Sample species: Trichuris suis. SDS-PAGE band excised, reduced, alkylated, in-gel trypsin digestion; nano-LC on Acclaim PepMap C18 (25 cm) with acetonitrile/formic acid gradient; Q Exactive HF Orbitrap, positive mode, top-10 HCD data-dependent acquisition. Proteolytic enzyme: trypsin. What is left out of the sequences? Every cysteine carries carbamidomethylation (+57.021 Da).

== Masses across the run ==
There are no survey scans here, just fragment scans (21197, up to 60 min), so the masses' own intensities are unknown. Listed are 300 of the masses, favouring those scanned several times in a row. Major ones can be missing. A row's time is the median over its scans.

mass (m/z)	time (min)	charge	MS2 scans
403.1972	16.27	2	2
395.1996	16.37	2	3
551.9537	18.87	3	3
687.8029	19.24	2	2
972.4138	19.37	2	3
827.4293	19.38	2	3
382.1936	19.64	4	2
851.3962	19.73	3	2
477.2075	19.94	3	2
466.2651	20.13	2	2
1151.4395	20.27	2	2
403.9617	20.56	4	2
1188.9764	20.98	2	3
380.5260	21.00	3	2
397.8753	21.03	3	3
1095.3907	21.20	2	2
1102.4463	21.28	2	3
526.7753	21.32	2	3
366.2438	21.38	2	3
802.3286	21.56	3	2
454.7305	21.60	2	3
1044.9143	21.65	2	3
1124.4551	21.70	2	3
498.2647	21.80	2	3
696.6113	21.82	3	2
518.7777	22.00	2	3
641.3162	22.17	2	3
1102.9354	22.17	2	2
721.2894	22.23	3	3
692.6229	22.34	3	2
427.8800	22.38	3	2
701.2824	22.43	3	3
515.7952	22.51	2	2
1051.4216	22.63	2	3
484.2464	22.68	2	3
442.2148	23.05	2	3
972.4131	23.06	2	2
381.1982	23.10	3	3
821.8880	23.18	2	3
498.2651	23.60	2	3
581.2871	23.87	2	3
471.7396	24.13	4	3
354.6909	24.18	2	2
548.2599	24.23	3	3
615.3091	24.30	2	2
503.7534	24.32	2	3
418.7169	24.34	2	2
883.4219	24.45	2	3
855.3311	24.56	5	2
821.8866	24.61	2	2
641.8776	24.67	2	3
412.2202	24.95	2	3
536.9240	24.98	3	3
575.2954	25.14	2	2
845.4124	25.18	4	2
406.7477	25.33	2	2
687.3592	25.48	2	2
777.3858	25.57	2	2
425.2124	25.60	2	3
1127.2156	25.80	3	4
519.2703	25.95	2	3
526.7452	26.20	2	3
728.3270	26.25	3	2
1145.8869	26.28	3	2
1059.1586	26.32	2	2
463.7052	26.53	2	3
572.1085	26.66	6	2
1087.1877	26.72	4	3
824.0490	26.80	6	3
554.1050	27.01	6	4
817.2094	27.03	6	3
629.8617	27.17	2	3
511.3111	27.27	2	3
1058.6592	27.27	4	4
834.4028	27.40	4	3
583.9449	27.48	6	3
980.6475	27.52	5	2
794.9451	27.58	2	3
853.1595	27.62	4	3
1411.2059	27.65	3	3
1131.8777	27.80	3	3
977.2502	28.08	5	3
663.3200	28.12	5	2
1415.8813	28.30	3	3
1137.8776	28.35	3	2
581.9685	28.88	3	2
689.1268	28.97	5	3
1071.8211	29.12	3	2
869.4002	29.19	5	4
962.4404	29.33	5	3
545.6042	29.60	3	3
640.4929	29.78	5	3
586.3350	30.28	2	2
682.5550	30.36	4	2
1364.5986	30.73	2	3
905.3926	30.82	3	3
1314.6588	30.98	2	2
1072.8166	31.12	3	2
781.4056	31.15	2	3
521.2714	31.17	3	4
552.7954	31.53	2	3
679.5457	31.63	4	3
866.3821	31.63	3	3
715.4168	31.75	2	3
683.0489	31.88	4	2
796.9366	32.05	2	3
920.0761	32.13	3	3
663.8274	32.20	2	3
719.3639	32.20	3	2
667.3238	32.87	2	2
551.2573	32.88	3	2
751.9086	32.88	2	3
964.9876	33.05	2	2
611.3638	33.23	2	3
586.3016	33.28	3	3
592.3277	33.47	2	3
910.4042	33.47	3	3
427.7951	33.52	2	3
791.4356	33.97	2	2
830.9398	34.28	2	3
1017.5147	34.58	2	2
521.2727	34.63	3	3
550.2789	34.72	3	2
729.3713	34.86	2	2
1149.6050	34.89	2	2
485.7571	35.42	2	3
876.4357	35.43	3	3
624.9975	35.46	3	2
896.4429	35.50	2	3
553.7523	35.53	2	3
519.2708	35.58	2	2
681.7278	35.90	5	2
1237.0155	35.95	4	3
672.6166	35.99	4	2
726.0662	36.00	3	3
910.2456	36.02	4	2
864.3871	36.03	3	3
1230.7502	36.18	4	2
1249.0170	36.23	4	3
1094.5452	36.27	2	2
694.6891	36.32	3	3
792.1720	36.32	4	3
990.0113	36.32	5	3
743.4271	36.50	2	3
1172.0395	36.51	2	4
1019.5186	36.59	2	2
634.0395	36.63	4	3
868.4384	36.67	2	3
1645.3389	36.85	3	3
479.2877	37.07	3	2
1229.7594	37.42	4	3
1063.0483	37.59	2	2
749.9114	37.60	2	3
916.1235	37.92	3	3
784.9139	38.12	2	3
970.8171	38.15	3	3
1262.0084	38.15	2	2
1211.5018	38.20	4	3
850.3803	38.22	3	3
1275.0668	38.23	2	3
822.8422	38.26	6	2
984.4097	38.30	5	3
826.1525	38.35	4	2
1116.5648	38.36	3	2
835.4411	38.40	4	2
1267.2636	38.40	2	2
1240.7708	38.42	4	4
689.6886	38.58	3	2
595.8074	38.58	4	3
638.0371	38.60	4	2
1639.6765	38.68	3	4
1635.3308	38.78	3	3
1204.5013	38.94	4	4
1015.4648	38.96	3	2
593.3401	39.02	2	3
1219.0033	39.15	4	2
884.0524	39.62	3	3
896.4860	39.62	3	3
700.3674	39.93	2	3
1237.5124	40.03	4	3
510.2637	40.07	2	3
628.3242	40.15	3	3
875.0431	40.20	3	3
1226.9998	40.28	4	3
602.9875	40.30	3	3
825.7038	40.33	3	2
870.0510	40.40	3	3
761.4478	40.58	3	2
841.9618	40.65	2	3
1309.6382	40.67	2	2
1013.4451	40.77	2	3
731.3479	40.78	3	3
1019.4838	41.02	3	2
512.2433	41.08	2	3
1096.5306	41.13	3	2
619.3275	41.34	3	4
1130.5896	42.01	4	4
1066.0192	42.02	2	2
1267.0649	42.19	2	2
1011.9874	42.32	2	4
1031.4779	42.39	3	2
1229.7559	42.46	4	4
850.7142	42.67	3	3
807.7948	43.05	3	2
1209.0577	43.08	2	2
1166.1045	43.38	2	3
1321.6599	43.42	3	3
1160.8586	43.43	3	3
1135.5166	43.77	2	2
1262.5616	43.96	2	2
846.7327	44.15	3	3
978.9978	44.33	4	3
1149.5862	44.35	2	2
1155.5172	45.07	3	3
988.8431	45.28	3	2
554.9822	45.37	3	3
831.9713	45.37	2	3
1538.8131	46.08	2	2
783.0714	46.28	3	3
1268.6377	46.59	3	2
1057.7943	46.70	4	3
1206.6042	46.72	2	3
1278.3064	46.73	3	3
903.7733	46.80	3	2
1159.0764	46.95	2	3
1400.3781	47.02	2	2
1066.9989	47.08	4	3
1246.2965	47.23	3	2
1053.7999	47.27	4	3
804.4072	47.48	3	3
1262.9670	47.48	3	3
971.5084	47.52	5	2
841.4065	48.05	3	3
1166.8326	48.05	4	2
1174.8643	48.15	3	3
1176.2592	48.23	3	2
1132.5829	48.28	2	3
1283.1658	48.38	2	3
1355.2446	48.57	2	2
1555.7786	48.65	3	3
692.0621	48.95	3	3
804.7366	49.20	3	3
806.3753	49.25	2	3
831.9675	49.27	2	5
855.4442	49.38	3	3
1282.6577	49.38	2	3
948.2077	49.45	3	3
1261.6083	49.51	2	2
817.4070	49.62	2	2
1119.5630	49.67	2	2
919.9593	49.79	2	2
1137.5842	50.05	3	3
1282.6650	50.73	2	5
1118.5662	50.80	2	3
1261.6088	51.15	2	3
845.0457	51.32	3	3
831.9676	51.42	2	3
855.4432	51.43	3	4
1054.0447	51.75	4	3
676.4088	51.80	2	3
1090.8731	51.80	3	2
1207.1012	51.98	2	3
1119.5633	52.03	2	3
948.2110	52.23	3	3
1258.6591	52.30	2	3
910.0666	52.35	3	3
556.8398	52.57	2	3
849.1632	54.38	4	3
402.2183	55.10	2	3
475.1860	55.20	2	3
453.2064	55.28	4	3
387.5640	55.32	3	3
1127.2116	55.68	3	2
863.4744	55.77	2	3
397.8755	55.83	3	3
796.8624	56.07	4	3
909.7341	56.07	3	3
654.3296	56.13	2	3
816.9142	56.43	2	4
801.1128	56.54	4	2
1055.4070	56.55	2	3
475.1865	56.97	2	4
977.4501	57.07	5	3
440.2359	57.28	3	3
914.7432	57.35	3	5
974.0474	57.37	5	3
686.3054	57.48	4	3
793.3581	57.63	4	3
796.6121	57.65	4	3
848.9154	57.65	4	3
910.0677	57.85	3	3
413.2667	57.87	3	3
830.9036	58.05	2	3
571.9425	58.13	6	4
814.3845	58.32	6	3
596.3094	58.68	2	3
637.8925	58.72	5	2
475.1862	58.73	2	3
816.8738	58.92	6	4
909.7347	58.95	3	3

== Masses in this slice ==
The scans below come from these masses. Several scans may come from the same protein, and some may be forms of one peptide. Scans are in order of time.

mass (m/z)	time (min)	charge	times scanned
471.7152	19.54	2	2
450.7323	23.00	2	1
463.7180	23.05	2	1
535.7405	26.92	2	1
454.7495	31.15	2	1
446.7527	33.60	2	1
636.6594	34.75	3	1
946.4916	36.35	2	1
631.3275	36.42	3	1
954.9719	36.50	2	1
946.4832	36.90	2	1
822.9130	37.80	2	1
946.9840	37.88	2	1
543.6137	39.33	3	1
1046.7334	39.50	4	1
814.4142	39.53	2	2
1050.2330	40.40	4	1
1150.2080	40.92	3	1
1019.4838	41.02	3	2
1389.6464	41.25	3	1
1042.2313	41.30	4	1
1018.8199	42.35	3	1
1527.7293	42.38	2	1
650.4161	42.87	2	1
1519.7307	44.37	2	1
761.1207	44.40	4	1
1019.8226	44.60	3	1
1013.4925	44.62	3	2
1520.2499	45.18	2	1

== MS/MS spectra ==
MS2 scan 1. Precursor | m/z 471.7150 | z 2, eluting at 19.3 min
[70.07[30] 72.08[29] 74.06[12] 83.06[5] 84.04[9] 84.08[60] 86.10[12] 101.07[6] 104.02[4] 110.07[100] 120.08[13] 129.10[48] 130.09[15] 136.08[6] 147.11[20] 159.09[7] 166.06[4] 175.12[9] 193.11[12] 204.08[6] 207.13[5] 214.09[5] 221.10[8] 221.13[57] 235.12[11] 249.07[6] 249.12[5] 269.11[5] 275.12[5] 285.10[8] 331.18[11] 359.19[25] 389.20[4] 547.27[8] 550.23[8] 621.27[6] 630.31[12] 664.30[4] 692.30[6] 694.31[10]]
Leading candidate: TFM(ox)STPDK
Est. probability: 99%
Competing matches: n/a
Protein: phosphoenolpyruvate carboxykinase (GTP) (M513_02015, A0A085MIT4)
Fragment ions:
ion	m/z
y1	147.11
y3	359.19
y5	547.27
y6	694.31
b2	249.12
y1-18	129.10
y1-17	130.09
y6-64	630.31
a1	74.06
a2	221.13
P immonium	70.07
K-17 immonium	84.08
F immonium	120.08

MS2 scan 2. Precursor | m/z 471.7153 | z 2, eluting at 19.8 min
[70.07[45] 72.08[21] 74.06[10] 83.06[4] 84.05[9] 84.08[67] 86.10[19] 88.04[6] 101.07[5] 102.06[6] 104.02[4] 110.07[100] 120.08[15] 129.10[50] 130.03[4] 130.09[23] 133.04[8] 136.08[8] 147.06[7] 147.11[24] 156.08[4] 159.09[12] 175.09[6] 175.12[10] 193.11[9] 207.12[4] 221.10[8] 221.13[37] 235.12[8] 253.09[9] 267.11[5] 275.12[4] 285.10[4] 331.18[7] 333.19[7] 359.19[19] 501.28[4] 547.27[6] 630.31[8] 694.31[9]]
The same precursor as scan 1. The peaks in common include that scan's y1, y3, y5 and y6.
Leading candidate: TFM(ox)STPDK
Est. probability: 99%
Competing matches: n/a
Protein: phosphoenolpyruvate carboxykinase (GTP) (M513_02015, A0A085MIT4)
Fragment ions:
ion	m/z
y1	147.11
y3	359.19
y5	547.27
y6	694.31
y1-18	129.10
y1-17	130.09
y6-64	630.31
a1	74.06
a2	221.13
P immonium	70.07
K-17 immonium	84.08
D immonium	88.04
F immonium	120.08

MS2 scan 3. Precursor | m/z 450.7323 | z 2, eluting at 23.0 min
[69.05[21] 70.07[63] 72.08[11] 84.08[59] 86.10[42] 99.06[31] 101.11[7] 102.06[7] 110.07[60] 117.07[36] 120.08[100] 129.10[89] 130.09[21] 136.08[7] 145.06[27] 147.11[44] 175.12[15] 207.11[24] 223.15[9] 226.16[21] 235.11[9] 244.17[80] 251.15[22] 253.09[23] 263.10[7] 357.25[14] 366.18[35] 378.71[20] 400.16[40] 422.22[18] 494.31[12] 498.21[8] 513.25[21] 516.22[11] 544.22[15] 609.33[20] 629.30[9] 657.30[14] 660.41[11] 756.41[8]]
Leading candidate: GSFDHLPK
Est. probability: 99%
Competing matches: n/a
Protein: phosphoenolpyruvate carboxykinase (GTP) (M513_02015, A0A085MIT4)
Fragment ions:
ion	m/z
y1	147.11
y2	244.17
y3	357.25
y4	494.31
y5	609.33
y6	756.41
y6^2	378.71
y7^2	422.22
b2	145.06
b5	544.22
b6	657.30
y1-18	129.10
y1-17	130.09
y2-18	226.16
a2	117.07
a5	516.22
a6	629.30
SF-28 internal	207.11
HL-28 internal	223.15
SF internal	235.11
HL internal	251.15
DH internal	253.09
FD internal	263.10
DHL internal	366.18
FDH internal	400.16
FDHL internal	513.25
P immonium	70.07
K-17 immonium	84.08
L/I immonium	86.10
K immonium	101.11
H immonium	110.07
F immonium	120.08

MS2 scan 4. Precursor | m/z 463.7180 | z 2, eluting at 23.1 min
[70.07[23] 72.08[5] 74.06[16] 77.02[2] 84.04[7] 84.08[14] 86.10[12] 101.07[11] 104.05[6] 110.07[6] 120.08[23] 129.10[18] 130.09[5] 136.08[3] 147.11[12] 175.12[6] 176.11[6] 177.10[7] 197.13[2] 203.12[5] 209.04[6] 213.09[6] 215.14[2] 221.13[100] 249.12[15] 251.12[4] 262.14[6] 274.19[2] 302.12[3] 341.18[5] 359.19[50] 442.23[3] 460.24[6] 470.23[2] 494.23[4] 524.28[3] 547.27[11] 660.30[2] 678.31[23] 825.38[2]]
Against scan 1, this peptide measures about 15.99 Da lighter. The peaks in common include scan 1's b2, y1, y3 and y5. Shifted by that mass: scan 1's y6 to 678.31.
Leading candidate: TFMSTPDK
Est. probability: 99%
Competing matches: n/a
Protein: phosphoenolpyruvate carboxykinase (GTP) (M513_02015, A0A085MIT4)
Fragment ions:
ion	m/z
y1	147.11
y2	262.14
y3	359.19
y4	460.24
y5	547.27
y6	678.31
y7	825.38
b2	249.12
y1-18	129.10
y1-17	130.09
y3-18	341.18
y4-18	442.23
y6-18	660.30
a1	74.06
a2	221.13
PD internal	213.09
P immonium	70.07
K-17 immonium	84.08
M immonium	104.05
F immonium	120.08

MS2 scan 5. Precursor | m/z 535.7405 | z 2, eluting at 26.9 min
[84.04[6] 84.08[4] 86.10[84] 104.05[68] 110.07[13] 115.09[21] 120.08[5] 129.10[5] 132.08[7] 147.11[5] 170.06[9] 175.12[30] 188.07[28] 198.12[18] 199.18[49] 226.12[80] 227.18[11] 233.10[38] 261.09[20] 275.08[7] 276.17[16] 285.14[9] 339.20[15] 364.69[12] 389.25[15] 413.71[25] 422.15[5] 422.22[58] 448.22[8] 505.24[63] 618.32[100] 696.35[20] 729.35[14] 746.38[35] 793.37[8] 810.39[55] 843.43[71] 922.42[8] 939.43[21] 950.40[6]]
Leading candidate: MENCFLTR
Est. probability: 99%
Competing matches: n/a
Protein: phosphoenolpyruvate carboxykinase (GTP) (M513_02015, A0A085MIT4)
Fragment ions:
ion	m/z
y1	175.12
y2	276.17
y3	389.25
y5	696.35
y6	810.39
y7	939.43
b2	261.09
y6-17	793.37
a2	233.10
NCF internal	422.15
E-18 immonium	84.04
L/I immonium	86.10
M immonium	104.05
F immonium	120.08
Another precursor seems to contribute: ILPQLGGSER (2+), giving b2 227.18, y4 448.22, y5 505.24, y6 618.32, y7 746.38, y8 843.43

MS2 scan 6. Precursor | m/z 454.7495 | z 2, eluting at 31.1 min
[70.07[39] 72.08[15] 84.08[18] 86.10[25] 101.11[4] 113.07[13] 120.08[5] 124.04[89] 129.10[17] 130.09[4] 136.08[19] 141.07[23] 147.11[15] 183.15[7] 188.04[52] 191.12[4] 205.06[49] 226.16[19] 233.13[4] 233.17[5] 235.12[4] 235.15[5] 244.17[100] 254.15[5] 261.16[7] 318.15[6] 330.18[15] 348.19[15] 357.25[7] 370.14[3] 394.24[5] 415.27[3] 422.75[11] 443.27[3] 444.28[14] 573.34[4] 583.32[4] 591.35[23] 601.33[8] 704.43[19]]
Leading candidate: GM(ox)LFSLPK
Est. probability: 99%
Competing matches: n/a
Protein: phosphoenolpyruvate carboxykinase (GTP) (M513_02015, A0A085MIT4)
Fragment ions:
ion	m/z
y1	147.11
y2	244.17
y3	357.25
y4	444.28
y5	591.35
y6	704.43
b2	205.06
b3	318.15
y1-18	129.10
y1-17	130.09
y2-18	226.16
y5-18	573.34
b2-64	141.07
b3-64	254.15
b6-64	601.33
p-64^2	422.75
LF-28 internal	233.17
LF internal	261.16
LFS-18 internal	330.18
LFS internal	348.19
P immonium	70.07
K-17 immonium	84.08
L/I immonium	86.10
K immonium	101.11
F immonium	120.08

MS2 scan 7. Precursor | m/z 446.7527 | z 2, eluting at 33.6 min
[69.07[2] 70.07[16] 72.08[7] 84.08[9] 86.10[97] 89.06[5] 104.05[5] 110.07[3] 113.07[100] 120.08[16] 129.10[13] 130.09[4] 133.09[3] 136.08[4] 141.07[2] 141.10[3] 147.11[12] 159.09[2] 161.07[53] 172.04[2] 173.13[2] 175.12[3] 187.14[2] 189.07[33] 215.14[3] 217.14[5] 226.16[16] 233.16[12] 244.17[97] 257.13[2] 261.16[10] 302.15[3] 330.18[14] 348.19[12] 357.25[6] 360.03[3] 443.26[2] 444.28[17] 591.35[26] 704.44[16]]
Compared with scan 6, this peptide measures about 15.99 Da lighter. Shared peaks include that scan's y1, y2, y3, y4, y5 and y6. Shifted by that mass: scan 6's b2 to 189.07, b3 to 302.15.
Leading candidate: GMLFSLPK
Est. probability: 99%
Competing matches: n/a
Protein: phosphoenolpyruvate carboxykinase (GTP) (M513_02015, A0A085MIT4)
Fragment ions:
ion	m/z
y1	147.11
y2	244.17
y3	357.25
y4	444.28
y5	591.35
y6	704.44
b2	189.07
b3	302.15
y1-18	129.10
y1-17	130.09
y2-18	226.16
a2	161.07
LF-28 internal	233.16
LF internal	261.16
LFS-18 internal	330.18
LFS internal	348.19
P immonium	70.07
K-17 immonium	84.08
L/I immonium	86.10
M immonium	104.05
F immonium	120.08

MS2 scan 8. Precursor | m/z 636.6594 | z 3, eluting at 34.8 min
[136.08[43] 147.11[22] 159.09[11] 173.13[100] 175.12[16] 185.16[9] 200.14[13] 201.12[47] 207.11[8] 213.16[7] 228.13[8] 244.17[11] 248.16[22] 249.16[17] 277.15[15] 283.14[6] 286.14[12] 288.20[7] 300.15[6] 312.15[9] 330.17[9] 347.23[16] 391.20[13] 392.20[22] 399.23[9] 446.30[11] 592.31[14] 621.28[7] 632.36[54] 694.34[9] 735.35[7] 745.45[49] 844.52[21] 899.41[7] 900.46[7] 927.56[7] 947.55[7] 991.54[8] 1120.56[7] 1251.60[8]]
Leading candidate: SLESLSDGQM(ox)VLGEVVTK
Est. probability: 99%
Competing matches: n/a
Protein: phosphoenolpyruvate carboxykinase (GTP) (M513_02015, A0A085MIT4)
Fragment ions:
ion	m/z
y1	147.11
y2	248.16
y3	347.23
y4	446.30
y6	632.36
y7	745.45
y8	844.52
y9	991.54
b2	201.12
b3	330.17
y9-64	927.56
b3-18	312.15
b9-18	899.41
a2	173.13
VL-28 internal	185.16
VL internal	213.16
GEV internal	286.14
LGE internal	300.15
VLGE internal	399.23

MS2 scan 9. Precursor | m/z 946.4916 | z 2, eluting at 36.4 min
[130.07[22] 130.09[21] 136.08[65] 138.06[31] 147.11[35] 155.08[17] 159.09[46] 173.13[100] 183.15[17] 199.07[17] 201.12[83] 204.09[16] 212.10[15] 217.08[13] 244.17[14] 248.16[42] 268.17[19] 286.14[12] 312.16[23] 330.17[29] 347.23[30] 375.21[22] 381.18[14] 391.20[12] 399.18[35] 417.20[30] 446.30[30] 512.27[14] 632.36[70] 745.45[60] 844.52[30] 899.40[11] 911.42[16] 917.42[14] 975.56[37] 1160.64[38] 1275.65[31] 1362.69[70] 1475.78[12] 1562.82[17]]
Relative to scan 8, the neutral mass is about 15.99 Da lighter. The peaks in common include scan 8's b3, y1, y2, y3, y4, y6, y7 and y8. Moved by the same mass: scan 8's y9 to 975.56.
Leading candidate: SLESLSDGQMVLGEVVTK
Est. probability: 99%
Competing matches: n/a
Protein: phosphoenolpyruvate carboxykinase (GTP) (M513_02015, A0A085MIT4)
Fragment ions:
ion	m/z
y1	147.11
y2	248.16
y3	347.23
y4	446.30
y6	632.36
y7	745.45
y8	844.52
y9	975.56
y11	1160.64
y12	1275.65
y13	1362.69
y14	1475.78
y15	1562.82
b2	201.12
b3	330.17
b4	417.20
b9	917.42
y1-17	130.09
b3-18	312.16
b4-18	399.18
b5-18	512.27
a2	173.13
ES-18 internal	199.07
ES internal	217.08
GEV internal	286.14

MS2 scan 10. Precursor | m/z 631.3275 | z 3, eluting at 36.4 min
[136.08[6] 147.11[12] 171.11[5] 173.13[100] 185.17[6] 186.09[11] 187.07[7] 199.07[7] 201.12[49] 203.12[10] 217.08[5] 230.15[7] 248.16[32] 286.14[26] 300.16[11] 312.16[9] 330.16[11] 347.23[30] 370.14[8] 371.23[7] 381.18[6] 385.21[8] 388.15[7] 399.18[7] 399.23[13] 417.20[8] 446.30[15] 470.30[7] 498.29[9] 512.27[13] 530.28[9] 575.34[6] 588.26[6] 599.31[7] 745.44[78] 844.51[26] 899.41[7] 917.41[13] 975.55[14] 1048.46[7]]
The same neutral mass as scan 9, at another charge and at about the same time. Recurring here: scan 9's b9, y1, y2, y3, y4, y7, y8 and y9.
Leading candidate: SLESLSDGQMVLGEVVTK
Est. probability: 99%
Competing matches: n/a
Protein: phosphoenolpyruvate carboxykinase (GTP) (M513_02015, A0A085MIT4)
Fragment ions:
ion	m/z
y1	147.11
y2	248.16
y3	347.23
y4	446.30
y5	575.34
y7	745.44
y8	844.51
y9	975.55
b2	201.12
b3	330.16
b4	417.20
b5	530.28
b9	917.41
b10	1048.46
y2-18	230.15
b3-18	312.16
b5-18	512.27
b6-18	599.31
b9-18	899.41
a2	173.13
LG internal	171.11
GQ internal	186.09
GE internal	187.07
ES-18 internal	199.07
ES internal	217.08
GEV internal	286.14
LGE internal	300.16
GEVV internal	385.21
SDGQ internal	388.15

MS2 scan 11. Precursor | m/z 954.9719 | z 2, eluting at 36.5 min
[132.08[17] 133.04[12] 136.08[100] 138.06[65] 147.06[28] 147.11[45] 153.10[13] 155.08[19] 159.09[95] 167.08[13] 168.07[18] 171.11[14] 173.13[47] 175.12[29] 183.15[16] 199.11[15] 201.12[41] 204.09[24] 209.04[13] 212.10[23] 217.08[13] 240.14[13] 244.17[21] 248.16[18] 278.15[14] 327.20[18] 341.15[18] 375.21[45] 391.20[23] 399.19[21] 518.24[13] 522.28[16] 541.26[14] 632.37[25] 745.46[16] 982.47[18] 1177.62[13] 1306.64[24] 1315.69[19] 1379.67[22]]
Compared with scan 8, this peptide measures about 0.97 Da heavier. The peaks in common include scan 8's b2, y1, y2, y6 and y7.
Leading candidate: SLESLSDGQ(deam)M(ox)VLGEVVTK
Est. probability: 80%
Competing matches: n/a
Protein: phosphoenolpyruvate carboxykinase (GTP) (M513_02015, A0A085MIT4), if the peptide is right
Fragment ions:
ion	m/z
y1	147.11
y2	248.16
y6	632.37
y7	745.46
y11	1177.62
y13	1379.67
b2	201.12
y13-64	1315.69
b4-18	399.19
a2	173.13

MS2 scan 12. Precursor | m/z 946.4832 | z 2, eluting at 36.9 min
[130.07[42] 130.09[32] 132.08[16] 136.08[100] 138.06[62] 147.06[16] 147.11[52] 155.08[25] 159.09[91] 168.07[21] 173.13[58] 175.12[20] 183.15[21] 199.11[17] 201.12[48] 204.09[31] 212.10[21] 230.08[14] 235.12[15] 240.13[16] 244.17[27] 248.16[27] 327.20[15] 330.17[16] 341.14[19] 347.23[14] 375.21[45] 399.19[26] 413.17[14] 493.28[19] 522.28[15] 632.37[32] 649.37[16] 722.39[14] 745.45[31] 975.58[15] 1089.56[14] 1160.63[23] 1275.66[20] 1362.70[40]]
The same neutral mass as scan 10, at another charge and at about the same time. Recurring here: that scan's b2, b3, y1, y2, y3 and y7.
Leading candidate: SLESLSDGQMVLGEVVTK
Est. probability: 90%
Competing matches: n/a
Protein: phosphoenolpyruvate carboxykinase (GTP) (M513_02015, A0A085MIT4)
Fragment ions:
ion	m/z
y1	147.11
y2	248.16
y3	347.23
y6	632.37
y7	745.45
y11	1160.63
y12	1275.66
y13	1362.70
b2	201.12
b3	330.17
y1-17	130.09
b4-18	399.19
a2	173.13

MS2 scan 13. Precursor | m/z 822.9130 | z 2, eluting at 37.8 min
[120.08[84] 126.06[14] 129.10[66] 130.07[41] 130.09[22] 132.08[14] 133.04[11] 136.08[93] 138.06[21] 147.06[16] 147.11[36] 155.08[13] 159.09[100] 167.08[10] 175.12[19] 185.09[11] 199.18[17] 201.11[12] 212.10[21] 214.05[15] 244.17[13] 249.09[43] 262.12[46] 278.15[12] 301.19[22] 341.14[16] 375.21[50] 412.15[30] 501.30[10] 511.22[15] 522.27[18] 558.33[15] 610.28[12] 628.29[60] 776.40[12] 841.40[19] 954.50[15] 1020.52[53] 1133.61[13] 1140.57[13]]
Leading candidate: TM(ox)YVIPFSMGPIGSK selected as M+1
Est. probability: 99%
Competing matches: n/a
Protein: phosphoenolpyruvate carboxykinase (GTP) (M513_02015, A0A085MIT4)
Fragment ions:
ion	m/z
y1	147.11
y5	501.30
y6	558.33
y8	776.40
y10	1020.52
y11	1133.61
b2	249.09
b3	412.15
b4	511.22
y1-18	129.10
y1-17	130.09
b2-64	185.09
F immonium	120.08
Y immonium	136.08

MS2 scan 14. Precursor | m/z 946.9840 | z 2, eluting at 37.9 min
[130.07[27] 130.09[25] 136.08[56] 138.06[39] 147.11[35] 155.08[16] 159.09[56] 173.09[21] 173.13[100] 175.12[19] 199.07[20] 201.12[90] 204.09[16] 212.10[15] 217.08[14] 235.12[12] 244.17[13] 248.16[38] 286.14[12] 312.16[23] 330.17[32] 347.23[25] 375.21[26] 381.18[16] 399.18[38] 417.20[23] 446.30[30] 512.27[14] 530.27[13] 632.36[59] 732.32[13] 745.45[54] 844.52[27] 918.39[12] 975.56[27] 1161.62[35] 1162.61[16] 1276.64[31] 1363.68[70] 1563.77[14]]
Against scan 9, the neutral mass is about 0.98 Da heavier. The peaks in common include that scan's y1, y2, y3, y4, y6, y7, y8 and y9. Shifted by that mass: scan 9's y11 to 1161.62, y12 to 1276.64, y13 to 1363.68.
Leading candidate: SLESLSDGQ(deam)MVLGEVVTK
Est. probability: 98%
Competing matches: n/a
Protein: phosphoenolpyruvate carboxykinase (GTP) (M513_02015, A0A085MIT4)
Fragment ions:
ion	m/z
y1	147.11
y2	248.16
y3	347.23
y4	446.30
y6	632.36
y7	745.45
y8	844.52
y9	975.56
y11	1161.62
y12	1276.64
y13	1363.68
b2	201.12
b3	330.17
b4	417.20
y1-17	130.09
b3-18	312.16
b4-18	399.18
b5-18	512.27
a2	173.13
ES-18 internal	199.07
ES internal	217.08
GEV internal	286.14

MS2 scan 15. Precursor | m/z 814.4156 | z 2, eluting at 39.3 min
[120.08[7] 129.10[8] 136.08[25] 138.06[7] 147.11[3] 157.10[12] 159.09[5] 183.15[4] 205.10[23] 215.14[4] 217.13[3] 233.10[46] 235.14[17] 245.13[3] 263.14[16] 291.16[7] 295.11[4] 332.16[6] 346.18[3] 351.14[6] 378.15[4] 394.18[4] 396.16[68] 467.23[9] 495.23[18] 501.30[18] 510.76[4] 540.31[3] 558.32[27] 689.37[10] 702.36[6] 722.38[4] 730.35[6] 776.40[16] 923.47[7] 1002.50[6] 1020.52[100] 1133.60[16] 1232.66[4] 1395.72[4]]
Leading candidate: TMYVIPFSMGPIGSK
Est. probability: 99%
Competing matches: n/a
Protein: phosphoenolpyruvate carboxykinase (GTP) (M513_02015, A0A085MIT4)
Fragment ions:
ion	m/z
y1	147.11
y3	291.16
y5	501.30
y6	558.32
y7	689.37
y8	776.40
y9	923.47
y10	1020.52
y10^2	510.76
y11	1133.60
y12	1232.66
y13	1395.72
b2	233.10
b3	396.16
b4	495.23
y1-18	129.10
y6-18	540.31
y10-18	1002.50
b3-18	378.15
a2	205.10
a4	467.23
PF-28 internal	217.13
YV-28 internal	235.14
PF internal	245.13
YV internal	263.14
MY internal	295.11
PFS internal	332.16
MYV internal	394.18
F immonium	120.08
Y immonium	136.08

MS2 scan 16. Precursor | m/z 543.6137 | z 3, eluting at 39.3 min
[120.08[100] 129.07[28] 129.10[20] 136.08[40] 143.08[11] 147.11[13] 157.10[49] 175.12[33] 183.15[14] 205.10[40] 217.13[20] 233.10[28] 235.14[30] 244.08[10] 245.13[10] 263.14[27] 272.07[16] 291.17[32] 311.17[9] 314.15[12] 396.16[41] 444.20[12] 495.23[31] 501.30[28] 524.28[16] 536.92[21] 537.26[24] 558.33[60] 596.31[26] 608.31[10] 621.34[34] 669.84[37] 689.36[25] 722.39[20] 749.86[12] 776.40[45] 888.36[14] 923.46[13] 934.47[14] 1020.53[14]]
Leading candidate: TMYVIPFSMGPIGSK selected as M+1
Est. probability: 99%
Competing matches: n/a
Protein: phosphoenolpyruvate carboxykinase (GTP) (M513_02015, A0A085MIT4)
Fragment ions:
ion	m/z
y1	147.11
y3	291.17
y5	501.30
y6	558.33
y7	689.36
y8	776.40
y9	923.46
y10	1020.53
b2	233.10
b3	396.16
b4	495.23
b5	608.31
y1-18	129.10
a2	205.10
PF-28 internal	217.13
YV-28 internal	235.14
PF internal	245.13
YV internal	263.14
F immonium	120.08
Y immonium	136.08

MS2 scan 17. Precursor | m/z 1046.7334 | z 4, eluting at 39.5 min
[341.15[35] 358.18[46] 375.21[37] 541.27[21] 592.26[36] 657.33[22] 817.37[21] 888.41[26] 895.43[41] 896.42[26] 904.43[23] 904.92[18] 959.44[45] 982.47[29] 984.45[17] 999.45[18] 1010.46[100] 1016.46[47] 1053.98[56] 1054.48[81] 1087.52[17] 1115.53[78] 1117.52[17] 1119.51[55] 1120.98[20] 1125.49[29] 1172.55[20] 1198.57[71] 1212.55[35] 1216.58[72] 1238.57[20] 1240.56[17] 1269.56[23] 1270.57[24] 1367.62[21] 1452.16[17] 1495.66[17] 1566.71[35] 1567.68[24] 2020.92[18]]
Leading candidate: FATVTHCAAGVTPIM(ox)ANWMSPDQLAQELDDRFPGCMK selected as M+2
Est. probability: 90%
Competing matches: n/a
Protein: phosphoenolpyruvate carboxykinase (GTP) (M513_02015, A0A085MIT4)
Fragment ions:
ion	m/z
y5	592.26
y7	895.43
y8	1010.46
y9	1125.49
y10	1238.57
y11	1367.62
y12	1495.66
y13	1566.71
y15^2	904.43
y18^2	1053.98
y19^2	1119.51
y20^2	1212.55
y21^2	1269.56
b6	657.33
b7	817.37
b8	888.41
b9	959.44
b10	1016.46
b11	1115.53
b12	1216.58
b12-18	1198.57
PDQ internal	341.15
PIM(ox) internal	358.18
y18^2 13C	1054.48

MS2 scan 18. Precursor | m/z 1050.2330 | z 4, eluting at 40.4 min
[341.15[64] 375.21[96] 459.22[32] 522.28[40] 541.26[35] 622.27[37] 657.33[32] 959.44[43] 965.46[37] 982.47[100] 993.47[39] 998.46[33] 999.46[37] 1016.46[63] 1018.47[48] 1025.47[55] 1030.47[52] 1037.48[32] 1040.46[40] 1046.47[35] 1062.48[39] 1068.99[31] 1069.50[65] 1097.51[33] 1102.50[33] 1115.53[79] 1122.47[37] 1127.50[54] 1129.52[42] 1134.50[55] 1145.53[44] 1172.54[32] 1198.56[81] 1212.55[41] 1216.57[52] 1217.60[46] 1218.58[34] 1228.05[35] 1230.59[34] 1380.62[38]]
Leading candidate: FATVTHCAAGVTPIM(ox)ANWMSPDQLAQELDDRFPGCM(ox)K
Est. probability: 40%
Competing matches: FATVTHCAAGVTPIM(ox)ANWM(ox)SPDQLAQELDDRFPGCMK (confidence 10%); FATVTHCAAGVTPIMANWM(ox)SPDQLAQELDDRFPGCM(ox)K (confidence 5%)
Protein: phosphoenolpyruvate carboxykinase (GTP) (M513_02015, A0A085MIT4), if the peptide is right
Fragment ions, taking the likeliest candidate:
ion	m/z
y19^2	1127.50
b9	959.44
b10	1016.46
b11	1115.53
b12	1216.57
b10-18	998.46
b11-18	1097.51
b12-18	1198.56
PDQ internal	341.15
b10-18 13C	999.46

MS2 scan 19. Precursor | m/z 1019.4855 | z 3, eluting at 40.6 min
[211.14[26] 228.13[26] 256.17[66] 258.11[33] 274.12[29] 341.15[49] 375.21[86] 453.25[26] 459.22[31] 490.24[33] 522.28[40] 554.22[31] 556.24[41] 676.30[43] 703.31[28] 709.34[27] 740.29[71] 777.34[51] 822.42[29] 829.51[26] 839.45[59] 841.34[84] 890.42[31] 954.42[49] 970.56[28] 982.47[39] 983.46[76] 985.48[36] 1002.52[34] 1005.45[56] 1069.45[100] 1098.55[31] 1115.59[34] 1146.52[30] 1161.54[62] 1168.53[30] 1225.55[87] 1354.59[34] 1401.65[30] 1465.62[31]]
Leading candidate: AALMGPANIYIVDGSVQEGVDITGEM(ox)MEK selected as M+2
Est. probability: 45%
Competing matches: AALMGPANIYIVDGSVQEGVDITGEMM(ox)EK selected as M+2 (confidence 40%); AALMGPANIYIVDGSVQ(deam)EGVDITGEM(ox)MEK selected as M+1 (confidence 5%)
Protein: phosphoenolpyruvate carboxykinase (GTP) (M513_02015, A0A085MIT4)
Fragment ions, taking the likeliest candidate:
ion	m/z
y6	740.29
y7	841.34
y8	954.42
y9	1069.45
y10	1168.53
y11	1225.55
y12	1354.59
b3	256.17
b9	839.45
b10	1002.52
b11	1115.59
y4-64	490.24
y6-64	676.30
y7-64	777.34
y9-64	1005.45
y11-64	1161.54
y13-17	1465.62
b8-17	709.34
b9-17	822.42
b10-17	985.48
b11-17	1098.55
NI internal	228.13
QE internal	258.11

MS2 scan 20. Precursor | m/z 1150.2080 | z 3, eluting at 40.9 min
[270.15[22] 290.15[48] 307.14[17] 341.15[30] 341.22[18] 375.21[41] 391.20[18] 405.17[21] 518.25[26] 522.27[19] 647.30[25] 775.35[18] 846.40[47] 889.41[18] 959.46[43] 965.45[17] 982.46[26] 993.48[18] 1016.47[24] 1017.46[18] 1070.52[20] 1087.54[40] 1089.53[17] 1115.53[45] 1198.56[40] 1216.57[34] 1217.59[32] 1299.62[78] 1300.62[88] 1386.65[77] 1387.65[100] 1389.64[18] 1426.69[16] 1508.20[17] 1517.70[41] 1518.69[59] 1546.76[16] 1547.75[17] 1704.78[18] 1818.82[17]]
Leading candidate: FATVTHCAAGVTPIMANWMSPDQLAQELDDR selected as M+3
Est. probability: 70%
Competing matches: FATVTHCAAGVTPIMAN(deam)WMSPDQLAQELDDR selected as M+2 (confidence 30%)
Protein: phosphoenolpyruvate carboxykinase (GTP) (M513_02015, A0A085MIT4)
Fragment ions, taking the likeliest candidate:
ion	m/z
y2	290.15
y3	405.17
y4	518.25
y5	647.30
y6	775.35
y7	846.40
y9	1087.54
y11	1299.62
y12	1386.65
y13	1517.70
b9	959.46
b10	1016.47
b11	1115.53
b12	1216.57
b14	1426.69
b24^2	1300.62
y9-17	1070.52
b12-18	1198.56
PDQ internal	341.15
y12 13C	1387.65
y13 13C	1518.69

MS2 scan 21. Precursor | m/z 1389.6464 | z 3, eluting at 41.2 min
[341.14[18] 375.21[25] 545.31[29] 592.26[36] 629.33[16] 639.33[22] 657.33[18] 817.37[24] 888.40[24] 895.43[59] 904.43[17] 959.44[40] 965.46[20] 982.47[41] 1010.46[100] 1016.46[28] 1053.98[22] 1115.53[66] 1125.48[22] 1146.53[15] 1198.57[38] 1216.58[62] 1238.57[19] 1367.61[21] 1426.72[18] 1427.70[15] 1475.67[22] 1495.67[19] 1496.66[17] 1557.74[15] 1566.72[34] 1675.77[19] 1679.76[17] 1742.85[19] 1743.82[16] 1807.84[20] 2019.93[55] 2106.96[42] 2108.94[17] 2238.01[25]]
Leading candidate: FATVTHCAAGVTPIMANWMSPDQLAQELDDRFPGCMK selected as M+1
Est. probability: 75%
Competing matches: FATVTHCAAGVTPIMAN(deam)WMSPDQLAQELDDRFPGCMK (confidence 25%)
Protein: phosphoenolpyruvate carboxykinase (GTP) (M513_02015, A0A085MIT4)
Fragment ions, taking the likeliest candidate:
ion	m/z
y5	592.26
y7	895.43
y8	1010.46
y9	1125.48
y10	1238.57
y11	1367.61
y12	1495.67
y13	1566.72
y14	1679.76
y15	1807.84
y15^2	904.43
y17	2019.93
y18	2106.96
y18^2	1053.98
y19	2238.01
y25^2	1475.67
b6	657.33
b7	817.37
b8	888.40
b9	959.44
b10	1016.46
b11	1115.53
b12	1216.58
b14	1426.72
b15	1557.74
b17	1742.85
b6-18	639.33
b12-18	1198.57
PDQ internal	341.14

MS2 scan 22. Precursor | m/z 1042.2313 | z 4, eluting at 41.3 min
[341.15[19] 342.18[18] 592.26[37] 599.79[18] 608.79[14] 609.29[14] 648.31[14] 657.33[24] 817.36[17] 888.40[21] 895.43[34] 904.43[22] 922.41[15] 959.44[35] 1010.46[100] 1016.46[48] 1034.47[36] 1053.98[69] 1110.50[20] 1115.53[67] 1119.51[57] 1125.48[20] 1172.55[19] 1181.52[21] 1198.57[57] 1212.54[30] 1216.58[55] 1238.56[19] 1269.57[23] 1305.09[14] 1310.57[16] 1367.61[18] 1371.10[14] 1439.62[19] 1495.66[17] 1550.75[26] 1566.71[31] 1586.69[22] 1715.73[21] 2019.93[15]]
Leading candidate: FATVTHCAAGVTPIMANWMSPDQLAQELDDRFPGCMK
Est. probability: 99%
Competing matches: n/a
Protein: phosphoenolpyruvate carboxykinase (GTP) (M513_02015, A0A085MIT4)
Fragment ions:
ion	m/z
y5	592.26
y7	895.43
y8	1010.46
y9	1125.48
y10	1238.56
y11	1367.61
y12	1495.66
y13	1566.71
y15^2	904.43
y17	2019.93
y18^2	1053.98
y19^2	1119.51
y20^2	1212.54
y21^2	1269.57
y22^2	1305.09
b7	817.36
b8	888.40
b9	959.44
b10	1016.46
b11	1115.53
b12	1216.58
b12^2	608.79
y19-18^2	1110.50
b12-18	1198.57
b12-18^2	599.79
b13-18^2	648.31
PDQ internal	341.15
PIM internal	342.18
b12^2 13C	609.29

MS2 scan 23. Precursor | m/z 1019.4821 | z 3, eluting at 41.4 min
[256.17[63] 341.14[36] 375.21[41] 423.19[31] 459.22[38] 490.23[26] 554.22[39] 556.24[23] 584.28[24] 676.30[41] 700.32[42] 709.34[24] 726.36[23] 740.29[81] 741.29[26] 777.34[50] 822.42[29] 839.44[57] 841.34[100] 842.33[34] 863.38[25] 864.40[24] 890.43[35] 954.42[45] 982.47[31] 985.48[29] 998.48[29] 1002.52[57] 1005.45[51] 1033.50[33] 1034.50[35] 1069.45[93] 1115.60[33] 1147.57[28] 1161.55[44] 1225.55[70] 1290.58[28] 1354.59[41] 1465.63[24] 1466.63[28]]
Leading candidate: AALMGPANIYIVDGSVQEGVDITGEMM(ox)EK selected as M+2
Est. probability: 75%
Competing matches: AALMGPANIYIVDGSVQ(deam)EGVDITGEMM(ox)EK selected as M+1 (confidence 20%)
Protein: phosphoenolpyruvate carboxykinase (GTP) (M513_02015, A0A085MIT4)
Fragment ions, taking the likeliest candidate:
ion	m/z
y3	423.19
y4	554.22
y6	740.29
y7	841.34
y8	954.42
y9	1069.45
y11	1225.55
y12	1354.59
y16^2	863.38
b3	256.17
b8	726.36
b9	839.44
b10	1002.52
b11	1115.60
y4-64	490.23
y6-64	676.30
y7-64	777.34
y8-64	890.43
y9-64	1005.45
y11-64	1161.55
y12-64	1290.58
y13-17	1465.63
b8-17	709.34
b9-17	822.42
b10-17	985.48
y13-17 13C	1466.63

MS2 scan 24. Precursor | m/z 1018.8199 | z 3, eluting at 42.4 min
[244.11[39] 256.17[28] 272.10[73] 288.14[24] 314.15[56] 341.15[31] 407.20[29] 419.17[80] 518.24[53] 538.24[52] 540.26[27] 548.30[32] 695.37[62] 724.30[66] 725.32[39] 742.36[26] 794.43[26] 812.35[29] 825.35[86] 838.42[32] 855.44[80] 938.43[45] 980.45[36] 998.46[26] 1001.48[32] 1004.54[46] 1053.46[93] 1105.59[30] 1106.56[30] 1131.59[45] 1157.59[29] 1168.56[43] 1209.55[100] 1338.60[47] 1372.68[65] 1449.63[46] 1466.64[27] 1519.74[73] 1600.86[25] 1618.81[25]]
Leading candidate: AALM(ox)GPANIYIVDGSVQEGVDITGEMMEK
Est. probability: 90%
Competing matches: n/a
Protein: phosphoenolpyruvate carboxykinase (GTP) (M513_02015, A0A085MIT4)
Fragment ions:
ion	m/z
y3	407.20
y4	538.24
y6	724.30
y7	825.35
y8	938.43
y9	1053.46
y11	1209.55
y12	1338.60
y13	1466.64
b3	256.17
b8	742.36
b9	855.44
b11	1131.59
y13-17	1449.63
b9-17	838.42
b10-17	1001.48

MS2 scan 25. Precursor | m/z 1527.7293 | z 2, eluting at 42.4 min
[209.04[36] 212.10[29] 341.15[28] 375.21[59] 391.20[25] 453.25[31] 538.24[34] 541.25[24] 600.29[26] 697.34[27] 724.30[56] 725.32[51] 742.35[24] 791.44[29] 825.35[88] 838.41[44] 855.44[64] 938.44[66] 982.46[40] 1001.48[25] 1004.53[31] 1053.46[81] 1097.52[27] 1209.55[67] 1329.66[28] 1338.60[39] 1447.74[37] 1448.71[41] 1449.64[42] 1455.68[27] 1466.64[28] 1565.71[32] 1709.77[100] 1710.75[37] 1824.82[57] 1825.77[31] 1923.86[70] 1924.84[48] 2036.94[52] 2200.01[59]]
Same neutral mass as scan 24, in a different charge state and at about the same time. The peaks in common include that scan's y4, y6, y7, y8, y9, y11, y12 and y13.
Leading candidate: AALM(ox)GPANIYIVDGSVQEGVDITGEMMEK
Est. probability: 99%
Competing matches: n/a
Protein: phosphoenolpyruvate carboxykinase (GTP) (M513_02015, A0A085MIT4)
Fragment ions:
ion	m/z
y4	538.24
y6	724.30
y7	825.35
y8	938.44
y9	1053.46
y11	1209.55
y12	1338.60
y13	1466.64
y14	1565.71
y16	1709.77
y17	1824.82
y18	1923.86
y19	2036.94
y20	2200.01
b8	742.35
b9	855.44
y13-17	1449.64
b8-17	725.32
b9-64	791.44
b9-17	838.41
b10-17	1001.48

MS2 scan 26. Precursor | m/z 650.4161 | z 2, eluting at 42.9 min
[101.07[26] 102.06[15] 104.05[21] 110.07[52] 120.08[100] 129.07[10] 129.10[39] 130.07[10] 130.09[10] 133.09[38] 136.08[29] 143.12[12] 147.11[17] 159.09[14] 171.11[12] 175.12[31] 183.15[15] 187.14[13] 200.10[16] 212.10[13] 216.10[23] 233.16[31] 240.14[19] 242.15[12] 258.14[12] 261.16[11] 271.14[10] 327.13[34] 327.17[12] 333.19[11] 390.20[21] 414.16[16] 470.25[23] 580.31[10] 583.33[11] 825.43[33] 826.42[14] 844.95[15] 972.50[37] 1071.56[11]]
Leading candidate: no reliable match

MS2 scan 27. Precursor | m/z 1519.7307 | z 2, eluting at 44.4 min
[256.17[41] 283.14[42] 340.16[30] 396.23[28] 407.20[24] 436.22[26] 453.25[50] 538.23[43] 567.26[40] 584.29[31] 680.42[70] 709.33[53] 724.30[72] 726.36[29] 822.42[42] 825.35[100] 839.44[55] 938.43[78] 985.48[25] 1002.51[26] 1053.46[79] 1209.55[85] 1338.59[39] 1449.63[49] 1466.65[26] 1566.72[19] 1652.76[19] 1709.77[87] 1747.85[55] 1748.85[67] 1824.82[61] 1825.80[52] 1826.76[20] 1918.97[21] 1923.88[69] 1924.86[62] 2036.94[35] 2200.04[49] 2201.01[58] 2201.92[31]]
Relative to scan 24, the neutral mass is about 15.99 Da lighter. The peaks in common include scan 24's y4, y6, y7, y8, y9, y11, y12 and y13. Shifted by that mass: scan 24's b8 to 726.36, b9 to 839.44.
Leading candidate: AALMGPANIYIVDGSVQEGVDITGEMMEK
Est. probability: 99%
Competing matches: n/a
Protein: phosphoenolpyruvate carboxykinase (GTP) (M513_02015, A0A085MIT4)
Fragment ions:
ion	m/z
y3	407.20
y4	538.23
y6	724.30
y7	825.35
y8	938.43
y9	1053.46
y11	1209.55
y12	1338.59
y13	1466.65
y15	1652.76
y16	1709.77
y17	1824.82
y18	1923.88
y19	2036.94
y20	2200.04
b3	256.17
b8	726.36
b9	839.44
b10	1002.51
y13-17	1449.63
b8-17	709.33
b9-17	822.42
b10-17	985.48
PAN internal	283.14
GPAN internal	340.16
PANI internal	396.23

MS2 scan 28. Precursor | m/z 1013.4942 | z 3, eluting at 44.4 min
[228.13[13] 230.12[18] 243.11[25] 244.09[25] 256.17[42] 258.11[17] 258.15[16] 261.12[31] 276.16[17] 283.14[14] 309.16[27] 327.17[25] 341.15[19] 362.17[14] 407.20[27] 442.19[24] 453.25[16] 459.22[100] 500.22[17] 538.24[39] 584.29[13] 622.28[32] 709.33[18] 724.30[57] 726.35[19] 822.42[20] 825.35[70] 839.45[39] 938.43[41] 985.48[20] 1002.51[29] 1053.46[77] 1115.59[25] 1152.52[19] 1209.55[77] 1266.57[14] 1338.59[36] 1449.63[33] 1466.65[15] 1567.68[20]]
Same neutral mass as scan 27, at another charge and at about the same time. The peaks in common include that scan's y4, y6, y7, y8, y9, y11, y12 and y13.
Leading candidate: AALMGPANIYIVDGSVQEGVDITGEMMEK
Est. probability: 99%
Competing matches: n/a
Protein: phosphoenolpyruvate carboxykinase (GTP) (M513_02015, A0A085MIT4)
Fragment ions:
ion	m/z
y2	276.16
y3	407.20
y4	538.24
y6	724.30
y7	825.35
y8	938.43
y9	1053.46
y10	1152.52
y11	1209.55
y12	1338.59
y13	1466.65
b3	256.17
b8	726.35
b9	839.45
b10	1002.51
b11	1115.59
y2-18	258.15
y13-17	1449.63
b8-17	709.33
b9-17	822.42
b10-17	985.48
NI internal	228.13
QE-28 internal	230.12
QE internal	258.11
PAN internal	283.14

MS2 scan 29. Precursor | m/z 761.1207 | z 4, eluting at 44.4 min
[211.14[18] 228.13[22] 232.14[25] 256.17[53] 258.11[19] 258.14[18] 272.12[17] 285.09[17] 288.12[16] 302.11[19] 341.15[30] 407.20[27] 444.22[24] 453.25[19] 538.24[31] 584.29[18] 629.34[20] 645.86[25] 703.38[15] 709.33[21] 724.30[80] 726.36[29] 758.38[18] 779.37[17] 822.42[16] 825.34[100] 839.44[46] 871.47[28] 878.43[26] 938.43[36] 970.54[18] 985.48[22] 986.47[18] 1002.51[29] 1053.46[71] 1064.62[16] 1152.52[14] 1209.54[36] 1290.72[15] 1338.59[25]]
Leading candidate: AALMGPANIYIVDGSVQEGVDITGEMMEK selected as M+3
Est. probability: 98%
Competing matches: n/a
Protein: phosphoenolpyruvate carboxykinase (GTP) (M513_02015, A0A085MIT4)
Fragment ions:
ion	m/z
y3	407.20
y4	538.24
y6	724.30
y7	825.34
y8	938.43
y9	1053.46
y10	1152.52
y11	1209.54
y12	1338.59
b3	256.17
b5	444.22
b8	726.36
b9	839.44
b10	1002.51
b8-17	709.33
b9-17	822.42
b10-17	985.48
NI internal	228.13
QE internal	258.11
VDG internal	272.12
TGE internal	288.12

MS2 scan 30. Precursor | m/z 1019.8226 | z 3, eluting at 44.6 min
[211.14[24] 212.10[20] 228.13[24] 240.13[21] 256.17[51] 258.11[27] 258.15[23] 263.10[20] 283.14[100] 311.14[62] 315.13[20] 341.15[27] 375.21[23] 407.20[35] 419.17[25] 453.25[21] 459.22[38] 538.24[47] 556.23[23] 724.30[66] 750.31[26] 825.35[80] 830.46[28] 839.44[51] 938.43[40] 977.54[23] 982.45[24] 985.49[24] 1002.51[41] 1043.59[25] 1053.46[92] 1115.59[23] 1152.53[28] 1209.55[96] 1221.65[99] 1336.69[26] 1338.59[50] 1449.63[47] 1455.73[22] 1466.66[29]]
Leading candidate: AALM(ox)GPANIYIVDGSVQEGVDITGEMMEK selected as M+3
Est. probability: 75%
Competing matches: AALM(ox)GPAN(deam)IYIVDGSVQEGVDITGEMMEK selected as M+2 (confidence 10%); AALMGP(ox)ANIYIVDGSVQEGVDITGEMMEK selected as M+3 (confidence 5%)
Protein: phosphoenolpyruvate carboxykinase (GTP) (M513_02015, A0A085MIT4)
Fragment ions, taking the likeliest candidate:
ion	m/z
y3	407.20
y4	538.24
y6	724.30
y7	825.35
y8	938.43
y9	1053.46
y10	1152.53
y11	1209.55
y12	1338.59
y13	1466.66
b3	256.17
y2-18	258.15
y13-17	1449.63
NI internal	228.13
QE internal	258.11
QEG internal	315.13

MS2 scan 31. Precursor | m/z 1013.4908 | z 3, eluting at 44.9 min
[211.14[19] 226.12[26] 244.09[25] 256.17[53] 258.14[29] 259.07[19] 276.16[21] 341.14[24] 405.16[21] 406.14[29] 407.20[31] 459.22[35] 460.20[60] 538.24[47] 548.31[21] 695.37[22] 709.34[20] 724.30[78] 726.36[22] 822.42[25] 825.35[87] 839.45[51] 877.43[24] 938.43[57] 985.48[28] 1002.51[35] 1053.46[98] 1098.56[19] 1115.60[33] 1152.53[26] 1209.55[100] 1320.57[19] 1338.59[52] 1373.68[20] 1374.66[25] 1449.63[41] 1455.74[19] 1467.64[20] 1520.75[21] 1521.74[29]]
The same neutral mass as scan 27, at another charge. Recurring here: scan 27's y3, y4, y6, y7, y8, y9, y11 and y12.
Leading candidate: AALMGPANIYIVDGSVQEGVDITGEMMEK
Est. probability: 99%
Competing matches: n/a
Protein: phosphoenolpyruvate carboxykinase (GTP) (M513_02015, A0A085MIT4)
Fragment ions:
ion	m/z
y2	276.16
y3	407.20
y4	538.24
y6	724.30
y7	825.35
y8	938.43
y9	1053.46
y10	1152.53
y11	1209.55
y12	1338.59
b3	256.17
b8	726.36
b9	839.45
b10	1002.51
b11	1115.60
y2-18	258.14
y12-18	1320.57
y13-17	1449.63
b8-17	709.34
b9-17	822.42
b10-17	985.48
b11-17	1098.56
b15-18	1455.74
GPA internal	226.12

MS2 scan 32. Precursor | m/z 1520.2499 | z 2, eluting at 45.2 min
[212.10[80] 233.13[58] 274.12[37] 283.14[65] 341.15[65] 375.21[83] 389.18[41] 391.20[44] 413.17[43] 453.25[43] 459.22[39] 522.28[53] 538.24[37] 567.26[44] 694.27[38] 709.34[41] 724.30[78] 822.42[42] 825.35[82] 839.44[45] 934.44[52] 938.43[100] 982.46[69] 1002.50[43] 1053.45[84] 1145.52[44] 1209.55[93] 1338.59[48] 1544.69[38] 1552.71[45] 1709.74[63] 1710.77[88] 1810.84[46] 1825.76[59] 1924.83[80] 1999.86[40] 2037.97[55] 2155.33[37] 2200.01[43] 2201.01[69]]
Leading candidate: AALMGPANIYIVDGSVQEGVDITGEMMEK selected as M+1
Est. probability: 55%
Competing matches: AALMGPANIYIVDGSVQ(deam)EGVDITGEMMEK (confidence 35%)
Protein: phosphoenolpyruvate carboxykinase (GTP) (M513_02015, A0A085MIT4)
Fragment ions, taking the likeliest candidate:
ion	m/z
y4	538.24
y6	724.30
y7	825.35
y8	938.43
y9	1053.45
y11	1209.55
y12	1338.59
y16	1709.74
y20	2200.01
b9	839.44
b10	1002.50
y3-18	389.18
b8-17	709.34
b9-17	822.42
PAN internal	283.14
y20 13C	2201.01

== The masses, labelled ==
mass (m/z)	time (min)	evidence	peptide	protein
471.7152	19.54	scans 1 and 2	TFM(ox)STPDK	phosphoenolpyruvate carboxykinase (GTP) (A0A085MIT4)
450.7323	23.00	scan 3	GSFDHLPK	phosphoenolpyruvate carboxykinase (GTP) (A0A085MIT4)
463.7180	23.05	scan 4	TFMSTPDK	phosphoenolpyruvate carboxykinase (GTP) (A0A085MIT4)
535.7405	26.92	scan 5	MENCFLTR	phosphoenolpyruvate carboxykinase (GTP) (A0A085MIT4)
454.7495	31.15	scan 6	GM(ox)LFSLPK	phosphoenolpyruvate carboxykinase (GTP) (A0A085MIT4)
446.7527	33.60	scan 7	GMLFSLPK	phosphoenolpyruvate carboxykinase (GTP) (A0A085MIT4)
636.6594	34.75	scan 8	SLESLSDGQM(ox)VLGEVVTK	phosphoenolpyruvate carboxykinase (GTP) (A0A085MIT4)
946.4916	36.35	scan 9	SLESLSDGQMVLGEVVTK	phosphoenolpyruvate carboxykinase (GTP) (A0A085MIT4)
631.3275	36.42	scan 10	SLESLSDGQMVLGEVVTK	phosphoenolpyruvate carboxykinase (GTP) (A0A085MIT4)
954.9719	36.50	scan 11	SLESLSDGQ(deam)M(ox)VLGEVVTK (uncertain)	phosphoenolpyruvate carboxykinase (GTP) (A0A085MIT4), if the peptide is right
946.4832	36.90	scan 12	SLESLSDGQMVLGEVVTK	phosphoenolpyruvate carboxykinase (GTP) (A0A085MIT4)
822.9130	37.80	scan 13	TM(ox)YVIPFSMGPIGSK selected as M+1	phosphoenolpyruvate carboxykinase (GTP) (A0A085MIT4)
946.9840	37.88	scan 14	SLESLSDGQ(deam)MVLGEVVTK	phosphoenolpyruvate carboxykinase (GTP) (A0A085MIT4)
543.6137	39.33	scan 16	TMYVIPFSMGPIGSK selected as M+1	phosphoenolpyruvate carboxykinase (GTP) (A0A085MIT4)
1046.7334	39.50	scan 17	FATVTHCAAGVTPIM(ox)ANWMSPDQLAQELDDRFPGCMK selected as M+2	phosphoenolpyruvate carboxykinase (GTP) (A0A085MIT4)
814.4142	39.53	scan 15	TMYVIPFSMGPIGSK	phosphoenolpyruvate carboxykinase (GTP) (A0A085MIT4)
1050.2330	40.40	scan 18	FATVTHCAAGVTPIM(ox)ANWMSPDQLAQELDDRFPGCM(ox)K (only a guess)	phosphoenolpyruvate carboxykinase (GTP) (A0A085MIT4), if the peptide is right
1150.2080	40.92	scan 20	FATVTHCAAGVTPIMANWMSPDQLAQELDDR selected as M+3 (uncertain)	phosphoenolpyruvate carboxykinase (GTP) (A0A085MIT4)
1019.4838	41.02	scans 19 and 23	AALMGPANIYIVDGSVQEGVDITGEMM(ox)EK selected as M+2 (uncertain)	phosphoenolpyruvate carboxykinase (GTP) (A0A085MIT4)
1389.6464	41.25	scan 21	FATVTHCAAGVTPIMANWMSPDQLAQELDDRFPGCMK selected as M+1 (uncertain)	phosphoenolpyruvate carboxykinase (GTP) (A0A085MIT4)
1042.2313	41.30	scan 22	FATVTHCAAGVTPIMANWMSPDQLAQELDDRFPGCMK	phosphoenolpyruvate carboxykinase (GTP) (A0A085MIT4)
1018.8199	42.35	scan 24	AALM(ox)GPANIYIVDGSVQEGVDITGEMMEK	phosphoenolpyruvate carboxykinase (GTP) (A0A085MIT4)
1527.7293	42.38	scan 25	AALM(ox)GPANIYIVDGSVQEGVDITGEMMEK	phosphoenolpyruvate carboxykinase (GTP) (A0A085MIT4)
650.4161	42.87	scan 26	unknown	-
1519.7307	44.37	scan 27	AALMGPANIYIVDGSVQEGVDITGEMMEK	phosphoenolpyruvate carboxykinase (GTP) (A0A085MIT4)
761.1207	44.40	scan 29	AALMGPANIYIVDGSVQEGVDITGEMMEK selected as M+3	phosphoenolpyruvate carboxykinase (GTP) (A0A085MIT4)
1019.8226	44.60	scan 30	AALM(ox)GPANIYIVDGSVQEGVDITGEMMEK selected as M+3 (modification uncertain)	phosphoenolpyruvate carboxykinase (GTP) (A0A085MIT4)
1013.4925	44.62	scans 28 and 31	AALMGPANIYIVDGSVQEGVDITGEMMEK	phosphoenolpyruvate carboxykinase (GTP) (A0A085MIT4)
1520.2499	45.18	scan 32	AALMGPANIYIVDGSVQEGVDITGEMMEK selected as M+1 (uncertain)	phosphoenolpyruvate carboxykinase (GTP) (A0A085MIT4)

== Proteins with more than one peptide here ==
- Scans 1, 2, 3, 4, 5, 6, 7, 8, 9, 10, 12, 13, 14, 15, 16, 17, 19, 20, 21, 22, 23, 24, 25, 27, 28, 29, 30, 31 and 32: 9 peptides of phosphoenolpyruvate carboxykinase (GTP) (M513_02015, A0A085MIT4). These scans cover residues 5-22, 32-39, 49-93, 106-150 and 153-167 of its 655 residues. Scans 11 and 18 may belong here too.